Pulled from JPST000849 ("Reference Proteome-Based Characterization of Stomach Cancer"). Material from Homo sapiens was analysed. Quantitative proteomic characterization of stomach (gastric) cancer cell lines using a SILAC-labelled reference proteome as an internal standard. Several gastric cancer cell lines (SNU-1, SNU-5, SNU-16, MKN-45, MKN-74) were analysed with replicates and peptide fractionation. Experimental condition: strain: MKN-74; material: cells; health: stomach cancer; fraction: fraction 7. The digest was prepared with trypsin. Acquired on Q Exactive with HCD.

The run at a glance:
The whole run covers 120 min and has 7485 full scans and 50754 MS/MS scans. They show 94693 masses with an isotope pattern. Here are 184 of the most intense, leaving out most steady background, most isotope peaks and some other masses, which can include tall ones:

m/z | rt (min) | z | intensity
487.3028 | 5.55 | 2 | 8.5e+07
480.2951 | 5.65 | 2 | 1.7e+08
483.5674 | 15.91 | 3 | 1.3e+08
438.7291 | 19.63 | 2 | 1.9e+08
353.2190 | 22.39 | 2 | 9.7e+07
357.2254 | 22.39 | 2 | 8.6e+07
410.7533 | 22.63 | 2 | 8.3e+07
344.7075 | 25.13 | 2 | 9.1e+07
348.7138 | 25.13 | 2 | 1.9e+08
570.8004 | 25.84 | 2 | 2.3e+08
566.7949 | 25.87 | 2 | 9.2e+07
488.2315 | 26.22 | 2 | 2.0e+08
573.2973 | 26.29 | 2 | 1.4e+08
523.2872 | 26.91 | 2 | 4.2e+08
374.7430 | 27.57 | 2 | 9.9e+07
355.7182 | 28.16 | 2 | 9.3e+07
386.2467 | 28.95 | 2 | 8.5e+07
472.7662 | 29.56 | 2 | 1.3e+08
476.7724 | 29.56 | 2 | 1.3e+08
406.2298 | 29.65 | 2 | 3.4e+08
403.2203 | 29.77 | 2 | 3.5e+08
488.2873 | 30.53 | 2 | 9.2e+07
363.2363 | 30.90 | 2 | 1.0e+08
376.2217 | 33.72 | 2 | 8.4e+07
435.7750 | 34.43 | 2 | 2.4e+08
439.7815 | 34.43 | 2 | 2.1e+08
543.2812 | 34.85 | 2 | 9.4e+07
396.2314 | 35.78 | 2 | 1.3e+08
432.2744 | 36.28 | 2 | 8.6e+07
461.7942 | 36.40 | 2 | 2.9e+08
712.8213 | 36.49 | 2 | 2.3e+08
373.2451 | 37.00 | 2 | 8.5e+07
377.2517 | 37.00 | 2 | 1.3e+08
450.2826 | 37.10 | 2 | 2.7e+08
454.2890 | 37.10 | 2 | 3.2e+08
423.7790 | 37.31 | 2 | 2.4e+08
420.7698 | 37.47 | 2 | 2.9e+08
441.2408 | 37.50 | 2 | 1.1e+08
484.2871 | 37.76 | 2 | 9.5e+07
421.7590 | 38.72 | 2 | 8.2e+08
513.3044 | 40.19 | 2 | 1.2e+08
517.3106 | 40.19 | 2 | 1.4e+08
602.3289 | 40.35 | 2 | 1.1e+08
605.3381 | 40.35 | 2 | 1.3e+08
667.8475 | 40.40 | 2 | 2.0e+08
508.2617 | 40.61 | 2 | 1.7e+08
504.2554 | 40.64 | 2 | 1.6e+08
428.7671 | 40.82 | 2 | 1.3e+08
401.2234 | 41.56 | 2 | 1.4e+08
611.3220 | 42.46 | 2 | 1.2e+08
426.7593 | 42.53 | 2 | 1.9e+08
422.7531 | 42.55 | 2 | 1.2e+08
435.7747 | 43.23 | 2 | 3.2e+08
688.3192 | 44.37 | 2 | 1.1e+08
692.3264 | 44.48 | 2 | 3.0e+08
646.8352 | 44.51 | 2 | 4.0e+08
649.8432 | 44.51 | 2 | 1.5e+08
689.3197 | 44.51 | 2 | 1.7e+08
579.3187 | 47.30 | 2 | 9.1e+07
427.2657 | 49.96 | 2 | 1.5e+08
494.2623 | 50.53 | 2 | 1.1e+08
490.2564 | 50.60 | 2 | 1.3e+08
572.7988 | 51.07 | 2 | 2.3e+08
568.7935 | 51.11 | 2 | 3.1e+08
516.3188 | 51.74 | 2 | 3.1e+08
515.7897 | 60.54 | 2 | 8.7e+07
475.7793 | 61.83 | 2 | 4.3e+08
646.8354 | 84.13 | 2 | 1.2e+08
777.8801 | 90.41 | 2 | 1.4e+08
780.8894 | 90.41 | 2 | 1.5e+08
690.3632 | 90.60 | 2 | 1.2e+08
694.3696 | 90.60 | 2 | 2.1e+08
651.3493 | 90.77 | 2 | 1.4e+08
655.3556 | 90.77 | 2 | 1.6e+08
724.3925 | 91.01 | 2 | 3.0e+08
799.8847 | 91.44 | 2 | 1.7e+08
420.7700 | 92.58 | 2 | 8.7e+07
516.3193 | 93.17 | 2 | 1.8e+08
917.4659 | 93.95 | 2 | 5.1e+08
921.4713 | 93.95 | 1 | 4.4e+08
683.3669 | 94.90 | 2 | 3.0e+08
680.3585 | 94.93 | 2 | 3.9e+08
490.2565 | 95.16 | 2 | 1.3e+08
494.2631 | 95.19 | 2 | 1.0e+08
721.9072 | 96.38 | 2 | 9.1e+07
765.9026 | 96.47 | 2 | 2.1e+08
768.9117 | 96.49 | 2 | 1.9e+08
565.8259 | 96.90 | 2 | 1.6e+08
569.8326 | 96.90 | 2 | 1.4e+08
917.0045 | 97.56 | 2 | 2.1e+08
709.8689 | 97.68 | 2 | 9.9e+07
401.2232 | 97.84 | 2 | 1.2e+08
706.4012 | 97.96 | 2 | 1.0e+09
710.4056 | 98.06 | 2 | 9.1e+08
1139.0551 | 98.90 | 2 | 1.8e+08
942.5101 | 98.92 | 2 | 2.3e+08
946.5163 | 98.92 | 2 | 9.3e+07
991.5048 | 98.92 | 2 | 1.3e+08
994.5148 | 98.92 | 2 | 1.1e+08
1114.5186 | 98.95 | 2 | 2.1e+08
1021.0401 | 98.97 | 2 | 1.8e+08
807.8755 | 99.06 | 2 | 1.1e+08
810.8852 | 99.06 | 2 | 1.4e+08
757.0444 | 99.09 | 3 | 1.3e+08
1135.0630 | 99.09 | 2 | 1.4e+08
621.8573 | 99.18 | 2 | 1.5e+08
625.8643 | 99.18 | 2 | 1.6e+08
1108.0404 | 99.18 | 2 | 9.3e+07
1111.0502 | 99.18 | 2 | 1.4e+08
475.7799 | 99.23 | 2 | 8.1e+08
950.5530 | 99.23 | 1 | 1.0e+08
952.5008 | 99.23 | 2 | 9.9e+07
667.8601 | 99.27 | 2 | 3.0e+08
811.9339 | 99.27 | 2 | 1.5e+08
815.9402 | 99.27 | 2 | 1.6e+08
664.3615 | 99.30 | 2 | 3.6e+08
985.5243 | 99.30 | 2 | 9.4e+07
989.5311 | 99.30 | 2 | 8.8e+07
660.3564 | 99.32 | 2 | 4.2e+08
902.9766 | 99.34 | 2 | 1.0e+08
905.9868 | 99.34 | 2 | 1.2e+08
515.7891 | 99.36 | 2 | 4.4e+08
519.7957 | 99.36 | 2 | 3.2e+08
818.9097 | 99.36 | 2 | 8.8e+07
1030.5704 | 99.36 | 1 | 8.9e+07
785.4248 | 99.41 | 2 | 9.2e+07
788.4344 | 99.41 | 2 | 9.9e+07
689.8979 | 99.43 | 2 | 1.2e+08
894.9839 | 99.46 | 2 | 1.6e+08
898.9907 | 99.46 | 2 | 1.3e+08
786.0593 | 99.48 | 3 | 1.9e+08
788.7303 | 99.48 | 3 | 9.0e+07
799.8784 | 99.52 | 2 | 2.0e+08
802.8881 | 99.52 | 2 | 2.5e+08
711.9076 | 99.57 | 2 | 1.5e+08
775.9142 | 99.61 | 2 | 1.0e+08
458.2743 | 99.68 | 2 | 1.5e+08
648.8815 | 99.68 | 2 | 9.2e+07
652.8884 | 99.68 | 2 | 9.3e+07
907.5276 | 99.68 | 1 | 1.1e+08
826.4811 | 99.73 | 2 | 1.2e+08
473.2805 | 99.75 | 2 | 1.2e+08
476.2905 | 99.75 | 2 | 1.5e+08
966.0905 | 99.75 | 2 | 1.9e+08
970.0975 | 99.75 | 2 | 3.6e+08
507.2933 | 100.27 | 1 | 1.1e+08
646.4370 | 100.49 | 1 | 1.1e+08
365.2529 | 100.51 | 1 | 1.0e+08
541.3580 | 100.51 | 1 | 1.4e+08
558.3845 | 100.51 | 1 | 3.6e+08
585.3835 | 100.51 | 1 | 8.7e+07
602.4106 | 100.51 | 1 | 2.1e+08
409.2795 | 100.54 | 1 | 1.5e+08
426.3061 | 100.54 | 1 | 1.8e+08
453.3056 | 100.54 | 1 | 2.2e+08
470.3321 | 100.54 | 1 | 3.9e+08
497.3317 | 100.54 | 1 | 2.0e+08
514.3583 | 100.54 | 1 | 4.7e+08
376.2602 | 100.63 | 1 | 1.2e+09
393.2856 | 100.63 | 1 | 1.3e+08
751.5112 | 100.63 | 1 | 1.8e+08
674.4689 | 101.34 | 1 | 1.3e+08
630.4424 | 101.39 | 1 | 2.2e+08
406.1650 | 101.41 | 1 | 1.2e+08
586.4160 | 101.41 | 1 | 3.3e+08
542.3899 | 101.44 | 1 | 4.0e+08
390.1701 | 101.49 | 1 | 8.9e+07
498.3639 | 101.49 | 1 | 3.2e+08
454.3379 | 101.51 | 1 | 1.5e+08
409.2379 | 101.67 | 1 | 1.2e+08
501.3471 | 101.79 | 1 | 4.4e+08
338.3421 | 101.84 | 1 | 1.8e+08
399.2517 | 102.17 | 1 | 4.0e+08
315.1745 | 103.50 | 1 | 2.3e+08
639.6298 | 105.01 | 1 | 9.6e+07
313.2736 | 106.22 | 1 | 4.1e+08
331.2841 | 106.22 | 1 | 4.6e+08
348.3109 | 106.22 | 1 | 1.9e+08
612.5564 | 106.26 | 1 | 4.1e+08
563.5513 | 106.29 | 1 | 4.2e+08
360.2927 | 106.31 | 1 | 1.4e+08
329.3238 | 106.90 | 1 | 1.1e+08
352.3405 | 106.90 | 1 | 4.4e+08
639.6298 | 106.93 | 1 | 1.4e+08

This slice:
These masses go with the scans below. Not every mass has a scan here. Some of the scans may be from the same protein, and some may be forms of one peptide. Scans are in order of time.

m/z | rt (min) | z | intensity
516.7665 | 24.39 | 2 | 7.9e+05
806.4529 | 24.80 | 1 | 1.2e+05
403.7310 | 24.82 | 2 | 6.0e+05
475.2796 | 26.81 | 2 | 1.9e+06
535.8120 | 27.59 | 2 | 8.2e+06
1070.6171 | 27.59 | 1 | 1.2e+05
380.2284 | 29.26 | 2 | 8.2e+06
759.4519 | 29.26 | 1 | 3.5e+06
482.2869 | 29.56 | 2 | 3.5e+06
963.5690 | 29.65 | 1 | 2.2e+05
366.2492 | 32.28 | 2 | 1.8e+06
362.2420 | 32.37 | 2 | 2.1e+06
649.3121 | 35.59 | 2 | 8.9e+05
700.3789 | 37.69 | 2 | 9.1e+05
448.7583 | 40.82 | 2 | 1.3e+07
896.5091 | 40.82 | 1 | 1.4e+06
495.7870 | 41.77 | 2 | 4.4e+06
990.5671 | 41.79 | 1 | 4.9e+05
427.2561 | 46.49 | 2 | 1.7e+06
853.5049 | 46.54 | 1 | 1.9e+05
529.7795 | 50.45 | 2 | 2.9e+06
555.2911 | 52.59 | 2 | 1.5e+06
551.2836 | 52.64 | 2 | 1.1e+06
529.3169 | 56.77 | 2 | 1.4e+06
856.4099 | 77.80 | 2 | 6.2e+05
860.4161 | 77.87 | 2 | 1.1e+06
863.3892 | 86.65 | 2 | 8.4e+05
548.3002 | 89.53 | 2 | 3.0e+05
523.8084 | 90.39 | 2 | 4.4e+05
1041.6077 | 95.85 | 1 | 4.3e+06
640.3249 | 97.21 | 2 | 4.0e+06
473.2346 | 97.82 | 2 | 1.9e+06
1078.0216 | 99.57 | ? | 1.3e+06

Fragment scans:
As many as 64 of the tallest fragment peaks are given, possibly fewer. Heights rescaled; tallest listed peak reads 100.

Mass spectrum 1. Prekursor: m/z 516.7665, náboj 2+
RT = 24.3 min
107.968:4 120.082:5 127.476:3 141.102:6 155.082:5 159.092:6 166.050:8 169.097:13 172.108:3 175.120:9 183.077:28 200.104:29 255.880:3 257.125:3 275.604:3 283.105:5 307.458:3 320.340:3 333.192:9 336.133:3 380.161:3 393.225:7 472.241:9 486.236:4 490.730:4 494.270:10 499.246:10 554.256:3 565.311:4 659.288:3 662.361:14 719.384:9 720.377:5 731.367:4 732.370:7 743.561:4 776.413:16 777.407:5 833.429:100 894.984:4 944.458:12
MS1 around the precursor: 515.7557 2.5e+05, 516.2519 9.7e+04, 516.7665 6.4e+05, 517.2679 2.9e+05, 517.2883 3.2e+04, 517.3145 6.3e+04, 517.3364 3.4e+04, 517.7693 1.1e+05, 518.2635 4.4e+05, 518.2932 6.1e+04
Peaks accounted for:
833.429	y9
200.104	b2
183.077	b2-17
776.413	y8
662.361	y6
169.097	internal PA
944.458	y10-17
494.270	y4
472.241	y10-18^2
719.384	y7
175.120	y1
393.225	y3
141.102	internal PA-28
155.082	internal GP
120.082	F immonium
565.311	y5
257.125	b3
172.108	a2
Peptide call: AQGGGPATAFR
Estimated confidence: 0.99

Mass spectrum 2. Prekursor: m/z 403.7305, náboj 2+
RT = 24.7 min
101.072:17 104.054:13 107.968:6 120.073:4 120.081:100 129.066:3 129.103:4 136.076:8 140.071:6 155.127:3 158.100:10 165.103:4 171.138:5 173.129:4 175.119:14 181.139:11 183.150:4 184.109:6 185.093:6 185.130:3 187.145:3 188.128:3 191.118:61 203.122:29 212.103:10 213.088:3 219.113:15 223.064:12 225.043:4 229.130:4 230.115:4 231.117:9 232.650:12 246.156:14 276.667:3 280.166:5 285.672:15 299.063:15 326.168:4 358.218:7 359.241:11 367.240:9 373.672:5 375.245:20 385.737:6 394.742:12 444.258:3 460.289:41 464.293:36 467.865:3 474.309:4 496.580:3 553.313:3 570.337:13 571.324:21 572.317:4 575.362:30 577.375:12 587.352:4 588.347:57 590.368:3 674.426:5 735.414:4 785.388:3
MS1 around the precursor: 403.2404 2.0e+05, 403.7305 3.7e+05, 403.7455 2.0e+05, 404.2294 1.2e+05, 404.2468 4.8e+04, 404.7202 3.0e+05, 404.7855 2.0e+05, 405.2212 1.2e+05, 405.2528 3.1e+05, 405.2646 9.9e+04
Peaks accounted for:
120.081	F immonium
191.118	a2
588.347	y5
460.289	y4
571.324	y5-17
101.072	Q immonium
285.672	y5-18^2
219.113	b2
246.156	y2
175.119	y1
570.337	y5-18
359.241	y3
212.103	internal QT-18
230.115	internal QT
229.130	y2-17
735.414	y6
185.130	internal IA
Peptide call: AFQTIAR
Estimated confidence: 0.85
Next best: AFQTLAR - 0.15
Mass alone cannot separate the I and L versions.

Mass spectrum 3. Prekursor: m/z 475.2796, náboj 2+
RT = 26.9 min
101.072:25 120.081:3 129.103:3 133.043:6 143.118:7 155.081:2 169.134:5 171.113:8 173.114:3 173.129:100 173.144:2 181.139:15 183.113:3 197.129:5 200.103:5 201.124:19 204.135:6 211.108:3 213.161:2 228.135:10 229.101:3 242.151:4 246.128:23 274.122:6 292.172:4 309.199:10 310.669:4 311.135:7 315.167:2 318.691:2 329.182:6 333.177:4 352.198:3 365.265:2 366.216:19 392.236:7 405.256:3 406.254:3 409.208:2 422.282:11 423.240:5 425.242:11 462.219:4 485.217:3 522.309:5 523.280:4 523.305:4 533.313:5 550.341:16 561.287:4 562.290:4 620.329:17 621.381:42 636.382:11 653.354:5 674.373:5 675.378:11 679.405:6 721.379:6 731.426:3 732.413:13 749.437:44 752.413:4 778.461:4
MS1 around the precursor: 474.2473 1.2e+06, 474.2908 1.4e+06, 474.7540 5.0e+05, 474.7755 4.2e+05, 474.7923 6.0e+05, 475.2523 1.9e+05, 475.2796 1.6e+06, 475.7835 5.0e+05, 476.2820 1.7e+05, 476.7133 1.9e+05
Peaks accounted for:
173.129	a2
749.437	y6
621.381	y5
101.072	Q immonium
201.124	b2
550.341	y4
181.139	y1
732.413	y6-17
422.282	y3
309.199	y2
329.182	b3
533.313	y4-17
200.103	internal QA
242.151	internal LQ
292.172	y2-17
183.113	b2-18
405.256	y3-17
Peptide call: SLQAQLQR(+6.02)
Estimated confidence: 0.99

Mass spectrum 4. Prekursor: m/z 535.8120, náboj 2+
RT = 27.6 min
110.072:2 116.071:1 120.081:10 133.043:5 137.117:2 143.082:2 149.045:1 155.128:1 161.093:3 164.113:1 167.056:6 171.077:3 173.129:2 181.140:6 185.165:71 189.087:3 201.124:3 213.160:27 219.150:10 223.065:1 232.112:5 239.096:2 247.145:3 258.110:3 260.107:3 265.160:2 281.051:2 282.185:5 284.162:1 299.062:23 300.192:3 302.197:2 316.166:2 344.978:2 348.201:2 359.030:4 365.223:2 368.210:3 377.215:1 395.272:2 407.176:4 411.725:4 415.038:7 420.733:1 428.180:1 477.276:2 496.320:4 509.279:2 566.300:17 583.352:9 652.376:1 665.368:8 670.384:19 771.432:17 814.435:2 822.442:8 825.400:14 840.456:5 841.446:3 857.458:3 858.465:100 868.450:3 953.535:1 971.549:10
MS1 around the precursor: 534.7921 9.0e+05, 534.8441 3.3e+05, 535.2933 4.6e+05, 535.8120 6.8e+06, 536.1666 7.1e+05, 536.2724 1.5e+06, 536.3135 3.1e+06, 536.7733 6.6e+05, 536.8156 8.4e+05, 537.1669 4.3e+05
Peaks accounted for:
858.465	y8
185.165	a2
213.160	b2
670.384	y6
771.432	y7
971.549	y9
583.352	y5
181.140	y1
840.456	y8-18
282.185	y2
496.320	y4
300.192	b3
201.124	internal LS
189.087	internal ST
161.093	internal ST-28
171.077	internal ST-18
395.272	y3
265.160	y2-17
173.129	internal LS-28
477.276	y9-18^2
953.535	y9-18
420.733	y8-18^2
164.113	y1-17
377.215	y7-18^2
652.376	y6-18
Peptide call: VLSTSSTLTR(+6.02)
Estimated confidence: 0.99

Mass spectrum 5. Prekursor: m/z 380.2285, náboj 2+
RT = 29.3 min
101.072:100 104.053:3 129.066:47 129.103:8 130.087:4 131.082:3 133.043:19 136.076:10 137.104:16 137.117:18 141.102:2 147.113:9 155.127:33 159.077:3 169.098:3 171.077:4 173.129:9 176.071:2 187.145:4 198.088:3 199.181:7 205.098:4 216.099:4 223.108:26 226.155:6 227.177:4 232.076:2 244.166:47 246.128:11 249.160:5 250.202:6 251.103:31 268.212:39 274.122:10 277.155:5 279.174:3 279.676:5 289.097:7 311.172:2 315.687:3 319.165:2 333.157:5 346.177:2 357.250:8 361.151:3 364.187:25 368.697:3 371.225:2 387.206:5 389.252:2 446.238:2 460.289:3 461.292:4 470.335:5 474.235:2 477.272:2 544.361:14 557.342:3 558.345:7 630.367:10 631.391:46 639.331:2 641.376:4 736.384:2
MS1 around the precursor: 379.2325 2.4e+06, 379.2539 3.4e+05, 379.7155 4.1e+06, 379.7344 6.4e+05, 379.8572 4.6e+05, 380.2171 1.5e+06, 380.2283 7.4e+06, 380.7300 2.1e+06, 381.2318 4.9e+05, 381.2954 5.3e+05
Peaks accounted for:
101.072	a2
129.066	b2
631.391	y5
268.212	y2
155.127	y1
251.103	internal SY
223.108	internal SY-28
364.187	internal SYI
137.117	y1-18
544.361	y4
136.076	Y immonium
199.181	internal IL-28
250.202	y2-18
249.160	internal YI-28
277.155	internal YI
216.099	b3
227.177	internal IL
198.088	b3-18
159.077	internal AS
361.151	b4-18
131.082	internal AS-28
371.225	precursor-18^2
346.177	internal SYI-18
474.235	b5-18
477.272	internal SYIL
Peptide call: GASYILK(+8.01)
Estimated confidence: 0.95

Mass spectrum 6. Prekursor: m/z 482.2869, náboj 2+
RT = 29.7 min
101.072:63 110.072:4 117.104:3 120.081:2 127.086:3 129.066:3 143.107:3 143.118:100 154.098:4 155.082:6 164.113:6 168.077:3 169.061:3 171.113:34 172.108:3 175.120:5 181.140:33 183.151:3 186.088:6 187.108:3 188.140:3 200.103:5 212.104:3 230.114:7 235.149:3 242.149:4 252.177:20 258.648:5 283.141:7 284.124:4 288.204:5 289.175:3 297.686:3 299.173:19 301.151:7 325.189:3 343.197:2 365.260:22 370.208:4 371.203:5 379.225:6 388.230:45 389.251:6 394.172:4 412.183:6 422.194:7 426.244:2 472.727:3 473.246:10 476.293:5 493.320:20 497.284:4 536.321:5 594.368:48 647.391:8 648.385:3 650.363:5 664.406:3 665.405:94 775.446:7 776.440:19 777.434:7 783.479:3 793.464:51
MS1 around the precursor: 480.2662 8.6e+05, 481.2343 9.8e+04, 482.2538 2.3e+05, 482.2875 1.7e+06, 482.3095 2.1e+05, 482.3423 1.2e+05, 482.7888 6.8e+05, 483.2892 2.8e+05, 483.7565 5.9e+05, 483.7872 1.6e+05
Peaks accounted for:
143.118	a2
665.405	y6
101.072	Q immonium
793.464	y7
594.368	y5
388.230	y7-18^2
171.113	b2
181.140	y1
365.260	y3
252.177	y2
493.320	y4
776.440	y7-17
299.173	b3
647.391	y6-18
301.151	internal QAT
230.114	internal TQ
283.141	internal QAT-18
775.446	y7-18
164.113	y1-17
200.103	internal QA
476.293	y4-17
370.208	b4
242.149	internal LQ
648.385	y6-17
297.686	y5^2
172.108	internal QA-28
325.189	internal TQL-18
212.104	internal TQ-18
289.175	y5-17^2
235.149	y2-17
343.197	internal TQL
Peptide call: GLQATQLAR(+6.02)
Estimated confidence: 0.99

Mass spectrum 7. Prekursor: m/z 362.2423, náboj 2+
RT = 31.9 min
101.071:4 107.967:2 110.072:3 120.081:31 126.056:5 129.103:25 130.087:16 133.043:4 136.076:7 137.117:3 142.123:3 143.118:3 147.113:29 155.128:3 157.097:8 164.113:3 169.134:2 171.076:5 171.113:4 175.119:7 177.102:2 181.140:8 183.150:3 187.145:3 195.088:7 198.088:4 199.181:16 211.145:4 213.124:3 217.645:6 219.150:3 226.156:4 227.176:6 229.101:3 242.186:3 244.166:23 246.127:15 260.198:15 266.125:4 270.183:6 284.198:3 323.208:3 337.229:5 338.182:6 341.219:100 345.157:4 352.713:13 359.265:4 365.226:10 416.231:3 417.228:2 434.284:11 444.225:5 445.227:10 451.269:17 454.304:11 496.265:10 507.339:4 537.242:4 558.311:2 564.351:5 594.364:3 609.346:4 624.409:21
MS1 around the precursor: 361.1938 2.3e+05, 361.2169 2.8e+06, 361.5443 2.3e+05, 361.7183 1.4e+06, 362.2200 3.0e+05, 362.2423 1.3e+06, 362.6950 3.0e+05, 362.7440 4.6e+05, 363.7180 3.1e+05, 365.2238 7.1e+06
Peaks accounted for:
341.219	y3
147.113	y1
129.103	a2
244.166	y2
624.409	y6
130.087	y1-17
199.181	internal II-28
454.304	y4
157.097	b2
227.176	internal II
270.183	b3
171.113	internal GI
211.145	internal IP
226.156	y2-18
284.198	y5^2
143.118	internal GI-28
323.208	y3-18
183.150	internal IP-28
242.186	a3
Peptide call: VGIIPPK
Estimated confidence: 0.99

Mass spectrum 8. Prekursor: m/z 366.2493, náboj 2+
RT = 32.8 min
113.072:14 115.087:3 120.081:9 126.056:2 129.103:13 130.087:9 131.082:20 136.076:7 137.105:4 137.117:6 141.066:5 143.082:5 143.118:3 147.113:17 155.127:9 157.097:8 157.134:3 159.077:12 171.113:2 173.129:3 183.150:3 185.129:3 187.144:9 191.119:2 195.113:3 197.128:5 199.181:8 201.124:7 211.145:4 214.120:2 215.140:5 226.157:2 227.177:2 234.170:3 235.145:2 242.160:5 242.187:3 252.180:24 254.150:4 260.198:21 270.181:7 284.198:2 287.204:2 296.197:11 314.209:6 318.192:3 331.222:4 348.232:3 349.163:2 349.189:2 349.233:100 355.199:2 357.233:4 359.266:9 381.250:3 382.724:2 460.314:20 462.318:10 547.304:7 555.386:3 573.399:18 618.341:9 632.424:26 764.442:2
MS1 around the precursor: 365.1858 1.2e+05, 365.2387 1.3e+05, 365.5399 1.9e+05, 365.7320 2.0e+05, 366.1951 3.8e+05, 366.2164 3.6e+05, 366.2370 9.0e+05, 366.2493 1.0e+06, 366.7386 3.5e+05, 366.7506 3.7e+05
Compared with scan 7, this peptide measures about 8.01 Da heavier. The peaks in common include scan 7's b2 and b3. Moved by the same mass: scan 7's y1 to 155.127, y2 to 252.180, y3 to 349.233, y4 to 462.318, y6 to 632.424.
Peaks accounted for:
349.233	y3
632.424	y6
252.180	y2
129.103	a2
462.318	y4
155.127	y1
157.097	b2
270.181	b3
137.117	y1-18
331.222	y3-18
242.187	a3
234.170	y2-18
381.250	internal GIIP
284.198	internal GII
Peptide call: VGIIPPK(+8.01)
Estimated confidence: 0.99

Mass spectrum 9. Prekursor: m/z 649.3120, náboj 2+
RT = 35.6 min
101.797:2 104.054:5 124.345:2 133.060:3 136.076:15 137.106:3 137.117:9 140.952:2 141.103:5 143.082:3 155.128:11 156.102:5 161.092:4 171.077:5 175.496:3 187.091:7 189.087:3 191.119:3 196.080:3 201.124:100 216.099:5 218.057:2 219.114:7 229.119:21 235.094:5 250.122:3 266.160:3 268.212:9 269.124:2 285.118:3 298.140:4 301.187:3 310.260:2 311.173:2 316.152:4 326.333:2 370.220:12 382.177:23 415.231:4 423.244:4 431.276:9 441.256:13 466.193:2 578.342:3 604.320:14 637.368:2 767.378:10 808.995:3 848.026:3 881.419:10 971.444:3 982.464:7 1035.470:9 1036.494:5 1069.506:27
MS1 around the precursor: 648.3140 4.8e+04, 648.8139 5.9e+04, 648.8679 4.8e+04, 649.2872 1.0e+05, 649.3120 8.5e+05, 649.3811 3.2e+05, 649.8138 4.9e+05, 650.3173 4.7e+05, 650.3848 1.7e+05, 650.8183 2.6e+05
Peaks accounted for:
201.124	a2
1069.506	y9
229.119	b2
136.076	Y immonium
604.320	y5
441.256	y4
370.220	y3
155.128	y1
767.378	y6
881.419	y7
137.117	y1-18
982.464	y8
171.077	internal ST-18
216.099	internal TN
316.152	b3
161.092	internal ST-28
423.244	y4-18
298.140	b3-18
266.160	y2-17
189.087	internal ST
466.193	internal STNY
Peptide call: DISTNYYASQK(+8.01)
Estimated confidence: 0.99

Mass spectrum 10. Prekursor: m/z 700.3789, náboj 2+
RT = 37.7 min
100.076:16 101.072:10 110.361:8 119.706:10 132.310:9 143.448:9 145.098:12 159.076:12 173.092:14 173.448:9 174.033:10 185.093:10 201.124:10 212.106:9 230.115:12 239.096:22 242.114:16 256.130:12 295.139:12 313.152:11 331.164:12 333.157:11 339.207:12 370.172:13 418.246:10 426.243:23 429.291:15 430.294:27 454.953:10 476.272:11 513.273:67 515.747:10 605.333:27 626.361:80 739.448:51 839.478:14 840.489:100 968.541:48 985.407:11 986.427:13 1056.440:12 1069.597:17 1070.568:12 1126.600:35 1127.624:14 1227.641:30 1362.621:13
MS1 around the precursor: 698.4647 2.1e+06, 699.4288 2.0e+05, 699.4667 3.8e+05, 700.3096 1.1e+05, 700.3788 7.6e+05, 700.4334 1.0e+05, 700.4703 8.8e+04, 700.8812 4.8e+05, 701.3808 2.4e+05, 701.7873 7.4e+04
Peaks accounted for:
840.489	y8
626.361	y6
513.273	y5
739.448	y7
968.541	y9
1126.600	y11
1227.641	y12
605.333	y12-18^2
426.243	y4
1069.597	y10
173.092	b2
256.130	b3-18
331.164	b4
145.098	a2
230.115	internal TQ
339.207	y3
159.076	internal TG
313.152	b4-18
476.272	y9-17^2
201.124	internal LS
101.072	Q immonium
Peptide call: ATTGTQTLLSSGTR(+6.02)
Estimated confidence: 0.99

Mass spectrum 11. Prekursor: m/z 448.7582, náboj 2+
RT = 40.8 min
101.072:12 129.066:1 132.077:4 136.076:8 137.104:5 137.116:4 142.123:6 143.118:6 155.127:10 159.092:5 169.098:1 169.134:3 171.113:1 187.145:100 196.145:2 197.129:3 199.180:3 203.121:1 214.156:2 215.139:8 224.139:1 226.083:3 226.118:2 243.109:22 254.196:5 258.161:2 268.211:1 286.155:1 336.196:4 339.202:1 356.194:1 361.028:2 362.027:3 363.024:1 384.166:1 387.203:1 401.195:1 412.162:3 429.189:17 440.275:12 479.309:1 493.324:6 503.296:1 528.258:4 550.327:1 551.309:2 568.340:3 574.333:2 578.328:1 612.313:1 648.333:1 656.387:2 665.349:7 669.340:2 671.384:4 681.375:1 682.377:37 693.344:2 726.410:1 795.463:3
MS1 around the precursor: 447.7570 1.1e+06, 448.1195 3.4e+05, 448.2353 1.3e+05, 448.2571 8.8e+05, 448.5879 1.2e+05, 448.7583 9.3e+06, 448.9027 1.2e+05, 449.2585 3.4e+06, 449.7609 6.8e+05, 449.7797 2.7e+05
Peaks accounted for:
187.145	a2
682.377	y5
243.109	internal NQ
429.189	internal NQW
440.275	y3
101.072	Q immonium
155.127	y1
215.139	b2
665.349	y5-17
159.092	W immonium
254.196	y2
137.116	y1-18
528.258	internal NQWV
795.463	y6
197.129	b2-18
568.340	y4
258.161	internal WV-28
551.309	y4-17
286.155	internal WV
550.327	y4-18
356.194	internal INQ
Peptide call: TINQWVK(+8.01)
Estimated confidence: 0.99

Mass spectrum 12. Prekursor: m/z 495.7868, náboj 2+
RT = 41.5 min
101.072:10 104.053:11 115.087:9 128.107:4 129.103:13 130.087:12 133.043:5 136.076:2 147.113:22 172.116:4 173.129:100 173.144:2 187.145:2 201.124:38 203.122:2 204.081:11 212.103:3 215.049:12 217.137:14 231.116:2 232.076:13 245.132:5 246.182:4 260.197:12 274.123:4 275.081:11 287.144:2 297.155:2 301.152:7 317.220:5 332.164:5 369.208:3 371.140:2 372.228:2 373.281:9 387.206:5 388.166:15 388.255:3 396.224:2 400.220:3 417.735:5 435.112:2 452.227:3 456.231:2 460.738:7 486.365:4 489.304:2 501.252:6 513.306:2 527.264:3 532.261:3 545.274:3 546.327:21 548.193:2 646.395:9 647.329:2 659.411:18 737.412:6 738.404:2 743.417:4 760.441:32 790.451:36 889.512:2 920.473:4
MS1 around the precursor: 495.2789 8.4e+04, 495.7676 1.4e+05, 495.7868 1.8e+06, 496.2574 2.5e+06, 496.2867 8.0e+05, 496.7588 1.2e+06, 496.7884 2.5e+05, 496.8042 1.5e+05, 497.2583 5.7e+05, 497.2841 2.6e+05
Peaks accounted for:
173.129	a2
201.124	b2
790.451	y8
147.113	y1
546.327	y6
659.411	y7
217.137	internal ML-28
129.103	y1-18
130.087	y1-17
104.053	M immonium
301.152	internal GTAA
245.132	internal ML
317.220	y3
332.164	b3
246.182	y2
388.255	y4
203.122	internal VM-28
231.116	internal VM
489.304	y5
889.512	y9
Peptide call: TVMLGTAAVK
Estimated confidence: 0.99

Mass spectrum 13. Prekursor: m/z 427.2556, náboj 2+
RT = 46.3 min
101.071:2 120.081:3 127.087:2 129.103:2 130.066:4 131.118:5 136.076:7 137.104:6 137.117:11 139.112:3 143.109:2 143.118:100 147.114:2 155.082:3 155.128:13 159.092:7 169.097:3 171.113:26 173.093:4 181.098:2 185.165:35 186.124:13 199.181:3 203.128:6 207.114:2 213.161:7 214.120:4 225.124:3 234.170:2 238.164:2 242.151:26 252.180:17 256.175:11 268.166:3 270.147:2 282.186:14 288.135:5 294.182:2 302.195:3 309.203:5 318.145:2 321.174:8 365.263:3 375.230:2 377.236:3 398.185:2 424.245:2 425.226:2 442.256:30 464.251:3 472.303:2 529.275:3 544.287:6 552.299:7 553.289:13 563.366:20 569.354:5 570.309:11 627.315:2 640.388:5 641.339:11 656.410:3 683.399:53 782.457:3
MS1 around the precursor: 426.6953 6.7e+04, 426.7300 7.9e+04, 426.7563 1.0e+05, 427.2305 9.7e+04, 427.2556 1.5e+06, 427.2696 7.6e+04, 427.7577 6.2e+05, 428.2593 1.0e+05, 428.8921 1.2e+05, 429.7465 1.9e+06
Peaks accounted for:
143.118	a2
683.399	y5
185.165	internal VL-28
442.256	y3
171.113	b2
242.151	internal LQ
553.289	y4-17
155.128	y1
137.117	y1-18
570.309	y4
256.175	y2
213.161	internal VL
552.299	y4-18
159.092	W immonium
288.135	internal WT
529.275	internal LQWT
424.245	y3-18
101.071	Q immonium
238.164	y2-18
425.226	y3-17
Peptide call: AVLQWTK(+8.01)
Estimated confidence: 0.99

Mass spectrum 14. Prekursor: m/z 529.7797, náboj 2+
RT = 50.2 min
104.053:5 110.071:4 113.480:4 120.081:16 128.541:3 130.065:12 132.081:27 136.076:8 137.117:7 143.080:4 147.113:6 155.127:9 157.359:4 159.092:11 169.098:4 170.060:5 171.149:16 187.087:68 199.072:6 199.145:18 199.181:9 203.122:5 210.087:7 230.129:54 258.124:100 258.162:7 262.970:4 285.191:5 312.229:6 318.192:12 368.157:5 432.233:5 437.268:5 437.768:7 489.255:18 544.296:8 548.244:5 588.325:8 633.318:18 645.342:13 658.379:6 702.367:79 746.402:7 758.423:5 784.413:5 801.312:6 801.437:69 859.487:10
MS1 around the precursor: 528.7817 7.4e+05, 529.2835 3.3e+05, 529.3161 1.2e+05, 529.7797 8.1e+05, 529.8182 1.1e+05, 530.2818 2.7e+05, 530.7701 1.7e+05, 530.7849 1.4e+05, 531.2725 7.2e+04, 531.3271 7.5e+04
Peaks accounted for:
258.124	b2
702.367	y7
801.437	y8
230.129	a2
489.255	y4
645.342	y6
318.192	y2
159.092	W immonium
155.127	y1
588.325	y5
136.076	Y immonium
137.117	y1-18
784.413	y8-17
432.233	y3
Peptide call: AWVGGVGNYK(+8.01)
Estimated confidence: 0.99

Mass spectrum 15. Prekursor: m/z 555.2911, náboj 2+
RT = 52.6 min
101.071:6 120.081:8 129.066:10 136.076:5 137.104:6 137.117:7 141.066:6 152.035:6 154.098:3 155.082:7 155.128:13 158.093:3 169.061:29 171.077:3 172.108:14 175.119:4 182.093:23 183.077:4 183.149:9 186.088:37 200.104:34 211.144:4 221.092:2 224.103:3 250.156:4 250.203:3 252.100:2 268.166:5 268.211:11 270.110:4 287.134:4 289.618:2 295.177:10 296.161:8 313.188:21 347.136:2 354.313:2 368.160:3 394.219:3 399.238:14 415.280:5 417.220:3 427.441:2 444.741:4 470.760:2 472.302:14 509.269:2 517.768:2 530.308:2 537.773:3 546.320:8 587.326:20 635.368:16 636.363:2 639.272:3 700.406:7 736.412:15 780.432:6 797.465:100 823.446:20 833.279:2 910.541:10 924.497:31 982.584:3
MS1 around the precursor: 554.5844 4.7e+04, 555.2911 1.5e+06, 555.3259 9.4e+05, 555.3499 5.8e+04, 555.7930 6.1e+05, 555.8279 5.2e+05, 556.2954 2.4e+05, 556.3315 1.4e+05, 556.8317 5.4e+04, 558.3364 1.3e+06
Peaks accounted for:
186.088	b2
924.497	y8
169.061	b2-17
823.446	y7
635.368	y5
736.412	y6
472.302	y4
155.128	y1
268.211	y2
120.081	F immonium
137.117	y1-18
101.071	Q immonium
415.280	y3
136.076	Y immonium
287.134	b3
270.110	b3-17
368.160	internal YGF
250.203	y2-18
158.093	a2
517.768	y9-18^2
Peptide call: GQTSTYGFLK(+8.01)
Estimated confidence: 0.99

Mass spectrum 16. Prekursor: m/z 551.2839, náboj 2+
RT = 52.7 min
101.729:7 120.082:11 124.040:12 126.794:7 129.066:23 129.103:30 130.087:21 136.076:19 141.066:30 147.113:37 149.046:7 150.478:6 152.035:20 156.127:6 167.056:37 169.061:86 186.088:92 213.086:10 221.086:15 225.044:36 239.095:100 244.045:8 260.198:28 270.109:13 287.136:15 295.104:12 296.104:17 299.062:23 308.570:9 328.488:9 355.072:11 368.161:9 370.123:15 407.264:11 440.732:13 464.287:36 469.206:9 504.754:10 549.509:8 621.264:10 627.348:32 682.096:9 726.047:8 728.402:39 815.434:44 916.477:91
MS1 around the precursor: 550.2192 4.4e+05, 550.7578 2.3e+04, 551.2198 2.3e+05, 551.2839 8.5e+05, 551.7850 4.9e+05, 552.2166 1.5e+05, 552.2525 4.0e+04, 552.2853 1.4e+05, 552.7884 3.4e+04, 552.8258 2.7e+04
Compared with scan 15, this peptide measures about 8.01 Da lighter. The peaks in common include scan 15's b2 and b3. Moved by the same mass: that scan's y1 to 147.113, y2 to 260.198, y3 to 407.264, y4 to 464.287, y5 to 627.348.
Peaks accounted for:
186.088	b2
916.477	y8
169.061	b2-17
815.434	y7
728.402	y6
147.113	y1
464.287	y4
627.348	y5
129.103	y1-18
260.198	y2
130.087	y1-17
136.076	Y immonium
287.136	b3
270.109	b3-17
407.264	y3
120.082	F immonium
368.161	internal YGF
469.206	internal TYGF
Peptide call: GQTSTYGFLK
Estimated confidence: 0.99

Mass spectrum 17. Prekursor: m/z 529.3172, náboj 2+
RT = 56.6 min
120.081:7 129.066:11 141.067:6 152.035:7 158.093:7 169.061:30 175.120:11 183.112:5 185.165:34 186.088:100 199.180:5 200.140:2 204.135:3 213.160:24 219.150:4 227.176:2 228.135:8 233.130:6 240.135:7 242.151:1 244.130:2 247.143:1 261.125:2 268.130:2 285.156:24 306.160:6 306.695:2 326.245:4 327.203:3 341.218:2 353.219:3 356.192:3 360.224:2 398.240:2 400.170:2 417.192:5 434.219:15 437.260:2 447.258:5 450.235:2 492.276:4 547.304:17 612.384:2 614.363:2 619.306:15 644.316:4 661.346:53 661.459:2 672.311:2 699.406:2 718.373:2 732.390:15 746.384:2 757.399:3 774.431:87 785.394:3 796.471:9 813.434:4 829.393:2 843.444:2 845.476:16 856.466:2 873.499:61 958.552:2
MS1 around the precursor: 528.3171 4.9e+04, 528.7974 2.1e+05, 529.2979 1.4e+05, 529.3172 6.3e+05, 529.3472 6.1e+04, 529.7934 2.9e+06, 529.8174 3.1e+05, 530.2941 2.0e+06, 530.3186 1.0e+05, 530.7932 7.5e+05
Peaks accounted for:
185.165	a2
213.160	b2
845.476	y9
619.306	y7
732.390	y8
447.258	y5
326.245	b3
204.135	y2
360.224	y4
958.552	y10
Peptide call: VIILGDSGVGK
Estimated confidence: 0.99
Looks chimeric with: GQVLNIQMR (2+), giving y1 175.120, b2 186.088, b3 285.156, y2 306.160, b4 398.240, y3 434.219, y4 547.304, y5 661.346, y6 774.431, y7 873.499

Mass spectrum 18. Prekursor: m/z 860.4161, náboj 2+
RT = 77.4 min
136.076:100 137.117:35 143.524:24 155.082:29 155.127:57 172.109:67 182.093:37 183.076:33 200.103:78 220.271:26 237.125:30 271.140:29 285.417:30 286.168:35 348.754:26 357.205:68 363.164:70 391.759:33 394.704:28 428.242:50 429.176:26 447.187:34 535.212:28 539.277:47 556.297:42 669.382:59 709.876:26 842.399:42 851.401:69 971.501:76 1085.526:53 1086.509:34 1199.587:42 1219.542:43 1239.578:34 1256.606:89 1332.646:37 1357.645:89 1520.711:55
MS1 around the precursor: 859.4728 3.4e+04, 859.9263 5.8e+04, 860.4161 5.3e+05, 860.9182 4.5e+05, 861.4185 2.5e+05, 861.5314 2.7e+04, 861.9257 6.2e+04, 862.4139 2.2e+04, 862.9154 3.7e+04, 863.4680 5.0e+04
Peaks accounted for:
136.076	Y immonium
1256.606	y12
1357.645	y13
200.103	b2
971.501	y9
363.164	b3
851.401	precursor-18^2
357.205	y3
172.109	a2
669.382	y6
155.127	y1
1520.711	y14
1085.526	y10
428.242	y4
539.277	y5-17
556.297	y5
1199.587	y11
182.093	b2-18
137.117	y1-18
286.168	y2
1239.578	y12-17
447.187	b4-17
183.076	b2-17
271.140	internal QAA
Peptide call: QAYTGNNSSQIQAAMK(+8.01)
Estimated confidence: 0.99

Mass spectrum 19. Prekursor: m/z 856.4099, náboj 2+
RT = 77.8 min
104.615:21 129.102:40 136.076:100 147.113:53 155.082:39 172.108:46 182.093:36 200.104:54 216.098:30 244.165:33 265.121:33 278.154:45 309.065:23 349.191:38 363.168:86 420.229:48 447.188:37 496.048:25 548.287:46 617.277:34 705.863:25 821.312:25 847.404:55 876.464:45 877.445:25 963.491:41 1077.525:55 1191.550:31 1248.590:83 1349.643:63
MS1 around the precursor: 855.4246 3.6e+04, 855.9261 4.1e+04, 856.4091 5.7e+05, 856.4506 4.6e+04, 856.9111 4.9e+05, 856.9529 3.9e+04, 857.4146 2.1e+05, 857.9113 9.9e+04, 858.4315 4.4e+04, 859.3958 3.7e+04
Relative to scan 18, this peptide measures about 8.01 Da lighter. Recurring here: scan 18's b2 and b3. Shifted by that mass: scan 18's y1 to 147.113, y2 to 278.154, y3 to 349.191, y4 to 420.229, y5 to 548.287.
Peaks accounted for:
136.076	Y immonium
363.168	b3
1248.590	y12
1349.643	y13
1077.525	y10
847.404	precursor-18^2
200.104	b2
147.113	y1
420.229	y4
172.108	a2
548.287	y5
876.464	y8
278.154	y2
963.491	y9
129.102	y1-18
349.191	y3
447.188	b4-17
182.093	b2-18
617.277	b6-18
265.121	internal YT
216.098	internal SQ
Peptide call: QAYTGNNSSQIQAAMK
Estimated confidence: 0.99

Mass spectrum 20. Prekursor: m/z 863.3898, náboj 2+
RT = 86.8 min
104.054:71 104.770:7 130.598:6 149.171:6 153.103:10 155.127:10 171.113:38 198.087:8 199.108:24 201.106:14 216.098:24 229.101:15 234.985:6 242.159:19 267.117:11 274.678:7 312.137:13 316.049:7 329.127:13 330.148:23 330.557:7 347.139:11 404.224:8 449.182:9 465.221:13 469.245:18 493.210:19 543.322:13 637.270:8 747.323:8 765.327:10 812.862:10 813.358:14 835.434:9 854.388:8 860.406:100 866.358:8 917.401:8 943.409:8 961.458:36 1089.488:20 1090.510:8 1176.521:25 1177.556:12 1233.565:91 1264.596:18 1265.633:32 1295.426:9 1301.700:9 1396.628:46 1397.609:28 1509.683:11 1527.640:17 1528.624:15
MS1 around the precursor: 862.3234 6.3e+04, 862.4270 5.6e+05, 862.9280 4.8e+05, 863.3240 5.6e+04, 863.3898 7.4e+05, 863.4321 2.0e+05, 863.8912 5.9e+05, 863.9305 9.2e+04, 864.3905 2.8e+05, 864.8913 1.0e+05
Peaks accounted for:
860.406	y8
1233.565	y12
104.054	M immonium
1396.628	y13
171.113	a2
961.458	y9
1176.521	y11
199.108	b2
216.098	internal SQ
330.148	b3
1089.488	y10
493.210	b4
469.245	y5
1527.640	y14
229.101	internal PM
1528.624	b15-17
813.358	y15^2 M+1
201.106	internal PM-28
312.137	b3-18
1509.683	y14-18
812.862	y15^2
765.327	b7
449.182	internal PMYG
637.270	b6
854.388	precursor-18^2
198.087	internal SQ-18
747.323	b7-18
866.358	b8
Peptide call: TPMYGSQTPMYGSGSR(+6.02)
Estimated confidence: 0.99

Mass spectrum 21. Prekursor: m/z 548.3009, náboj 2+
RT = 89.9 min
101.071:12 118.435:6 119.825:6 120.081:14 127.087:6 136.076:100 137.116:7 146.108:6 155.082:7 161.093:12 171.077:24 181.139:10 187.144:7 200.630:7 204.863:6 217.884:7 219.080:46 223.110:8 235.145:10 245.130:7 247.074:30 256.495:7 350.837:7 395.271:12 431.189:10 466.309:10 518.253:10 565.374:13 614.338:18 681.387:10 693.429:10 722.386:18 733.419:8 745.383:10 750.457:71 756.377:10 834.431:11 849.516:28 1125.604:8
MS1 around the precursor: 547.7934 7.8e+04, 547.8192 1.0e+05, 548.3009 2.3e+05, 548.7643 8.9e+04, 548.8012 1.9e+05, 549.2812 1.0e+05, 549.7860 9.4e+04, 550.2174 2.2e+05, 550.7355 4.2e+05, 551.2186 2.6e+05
Peaks accounted for:
750.457	y7
219.080	a2
247.074	b2
849.516	y8
565.374	y5
101.071	Q immonium
395.271	y3
181.139	y1
466.309	y4
693.429	y6
733.419	y7-17
Peptide call: DMVGQVAITR(+6.02)
Estimated confidence: 0.99

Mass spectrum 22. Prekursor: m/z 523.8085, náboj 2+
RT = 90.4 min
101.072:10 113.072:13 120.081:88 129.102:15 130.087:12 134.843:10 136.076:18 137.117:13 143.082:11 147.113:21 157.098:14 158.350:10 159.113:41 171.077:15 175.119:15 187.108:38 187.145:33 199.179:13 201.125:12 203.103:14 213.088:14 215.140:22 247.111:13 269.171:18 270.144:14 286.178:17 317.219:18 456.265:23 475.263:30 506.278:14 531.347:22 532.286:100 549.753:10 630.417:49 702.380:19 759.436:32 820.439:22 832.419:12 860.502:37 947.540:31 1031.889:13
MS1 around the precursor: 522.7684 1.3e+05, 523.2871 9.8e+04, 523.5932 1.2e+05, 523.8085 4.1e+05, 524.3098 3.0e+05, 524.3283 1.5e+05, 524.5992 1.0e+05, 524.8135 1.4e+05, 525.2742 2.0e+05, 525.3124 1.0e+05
Peaks accounted for:
630.417	y6
159.113	a2
187.108	b2
860.502	y8
947.540	y9
531.347	y5
147.113	y1
317.219	y3
286.178	internal TLA
129.102	y1-18
270.144	b3-18
130.087	y1-17
Peptide call: VSTEVTLAVK
Estimated confidence: 0.99

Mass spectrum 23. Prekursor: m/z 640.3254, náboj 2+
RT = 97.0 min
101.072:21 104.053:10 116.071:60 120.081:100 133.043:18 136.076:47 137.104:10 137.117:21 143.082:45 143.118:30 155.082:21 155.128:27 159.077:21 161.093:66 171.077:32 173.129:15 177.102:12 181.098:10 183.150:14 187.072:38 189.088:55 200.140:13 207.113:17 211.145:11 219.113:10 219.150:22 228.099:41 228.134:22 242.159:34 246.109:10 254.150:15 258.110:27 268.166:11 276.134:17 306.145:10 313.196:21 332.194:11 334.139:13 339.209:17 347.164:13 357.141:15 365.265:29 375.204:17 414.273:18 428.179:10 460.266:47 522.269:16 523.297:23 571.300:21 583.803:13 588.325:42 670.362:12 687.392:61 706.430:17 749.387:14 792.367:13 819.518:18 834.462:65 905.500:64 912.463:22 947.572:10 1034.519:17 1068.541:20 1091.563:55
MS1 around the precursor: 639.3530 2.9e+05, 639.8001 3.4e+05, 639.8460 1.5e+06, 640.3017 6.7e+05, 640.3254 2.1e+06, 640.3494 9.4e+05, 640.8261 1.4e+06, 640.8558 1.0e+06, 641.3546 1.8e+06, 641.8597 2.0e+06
Peaks accounted for:
120.081	F immonium
161.093	a2
834.462	y7
905.500	y8
687.392	y6
189.088	b2
1091.563	y10
460.266	y4
588.325	y5
228.099	b3-18
187.072	internal GE
242.159	y2
171.077	b2-18
258.110	internal GEA
155.128	y1
228.134	internal VQ
313.196	y3
137.117	y1-18
159.077	internal TG
101.072	Q immonium
571.300	y5-17
276.134	internal QF
375.204	internal FVQ
522.269	internal FVQF
357.141	b4-18
200.140	internal VQ-28
670.362	y6-17
428.179	b5-18
306.145	internal FAS
246.109	b3
219.113	internal AF
Peptide call: STGEAFVQFASK(+8.01)
Estimated confidence: 0.99

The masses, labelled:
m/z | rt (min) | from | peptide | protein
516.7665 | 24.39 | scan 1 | AQGGGPATAFR | ITGB4
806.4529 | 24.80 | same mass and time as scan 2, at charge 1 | AFQTIAR | RAB7A (or a close relative)
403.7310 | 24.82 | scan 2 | AFQTIAR | RAB7A (or a close relative)
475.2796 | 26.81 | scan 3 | SLQAQLQR(+6.02) | SACM1L
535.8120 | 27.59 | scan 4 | VLSTSSTLTR(+6.02) | ITGB4
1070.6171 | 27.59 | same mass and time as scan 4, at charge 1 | VLSTSSTLTR(+6.02) | ITGB4
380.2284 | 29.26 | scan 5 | GASYILK(+8.01) | SERPINB1
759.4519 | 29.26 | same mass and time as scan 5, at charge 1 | GASYILK(+8.01) | SERPINB1
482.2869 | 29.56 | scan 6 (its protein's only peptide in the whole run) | GLQATQLAR(+6.02) | TSTD1 (rests on one peptide)
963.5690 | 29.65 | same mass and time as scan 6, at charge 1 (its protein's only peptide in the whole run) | GLQATQLAR(+6.02) | TSTD1 (rests on one peptide)
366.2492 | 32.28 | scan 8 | VGIIPPK(+8.01) | PSMC6
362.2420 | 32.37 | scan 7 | VGIIPPK | PSMC6
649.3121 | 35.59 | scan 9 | DISTNYYASQK(+8.01) | HSP90B1
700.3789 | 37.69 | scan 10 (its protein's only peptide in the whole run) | ATTGTQTLLSSGTR(+6.02) | SUGP2 (rests on one peptide)
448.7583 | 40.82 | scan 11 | TINQWVK(+8.01) | SERPINB1
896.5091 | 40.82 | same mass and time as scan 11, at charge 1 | TINQWVK(+8.01) | SERPINB1
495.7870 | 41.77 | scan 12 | TVMLGTAAVK | RAB25
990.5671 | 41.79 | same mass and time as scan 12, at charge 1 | TVMLGTAAVK | RAB25
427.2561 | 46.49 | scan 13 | AVLQWTK(+8.01) | ERO1A
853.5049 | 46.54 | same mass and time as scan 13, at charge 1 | AVLQWTK(+8.01) | ERO1A
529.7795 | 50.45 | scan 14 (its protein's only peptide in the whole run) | AWVGGVGNYK(+8.01) | BCAT2 (rests on one peptide)
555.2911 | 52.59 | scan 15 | GQTSTYGFLK(+8.01) | RBM15
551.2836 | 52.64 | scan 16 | GQTSTYGFLK | RBM15
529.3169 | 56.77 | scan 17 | VIILGDSGVGK | RAB7A
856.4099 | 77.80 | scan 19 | QAYTGNNSSQIQAAMK | TOMM70
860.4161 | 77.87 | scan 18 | QAYTGNNSSQIQAAMK(+8.01) | TOMM70
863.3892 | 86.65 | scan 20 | TPMYGSQTPMYGSGSR(+6.02) | SUPT5H
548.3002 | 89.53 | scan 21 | DMVGQVAITR(+6.02) | OGDH
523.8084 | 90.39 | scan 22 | VSTEVTLAVK | SACM1L
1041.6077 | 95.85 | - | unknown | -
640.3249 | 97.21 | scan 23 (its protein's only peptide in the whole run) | STGEAFVQFASK(+8.01) | HNRNPH3 (rests on one peptide)
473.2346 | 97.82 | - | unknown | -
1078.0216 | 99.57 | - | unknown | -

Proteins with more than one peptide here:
- Scans 1 and 4: 2 peptides of Integrin beta-4 (ITGB4, P16144). These scans cover residues 1481-1490 and 1681-1691 of its 1822 residues.
- Scans 2 and 17: 2 peptides of Ras-related protein Rab-7a (RAB7A, P51149). These scans cover residues 11-21 and 165-171 of its 207 residues. 1 of the peptides could also come from a close relative.
- Scans 3 and 22: 2 peptides of Phosphatidylinositol-3-phosphatase SAC1 (SACM1L, Q9NTJ5). These scans cover residues 36-45 and 407-414 of its 587 residues.
- Scans 5 and 11: 2 peptides of Leukocyte elastase inhibitor (SERPINB1, P30740). These scans cover residues 81-87 and 131-137 of its 379 residues.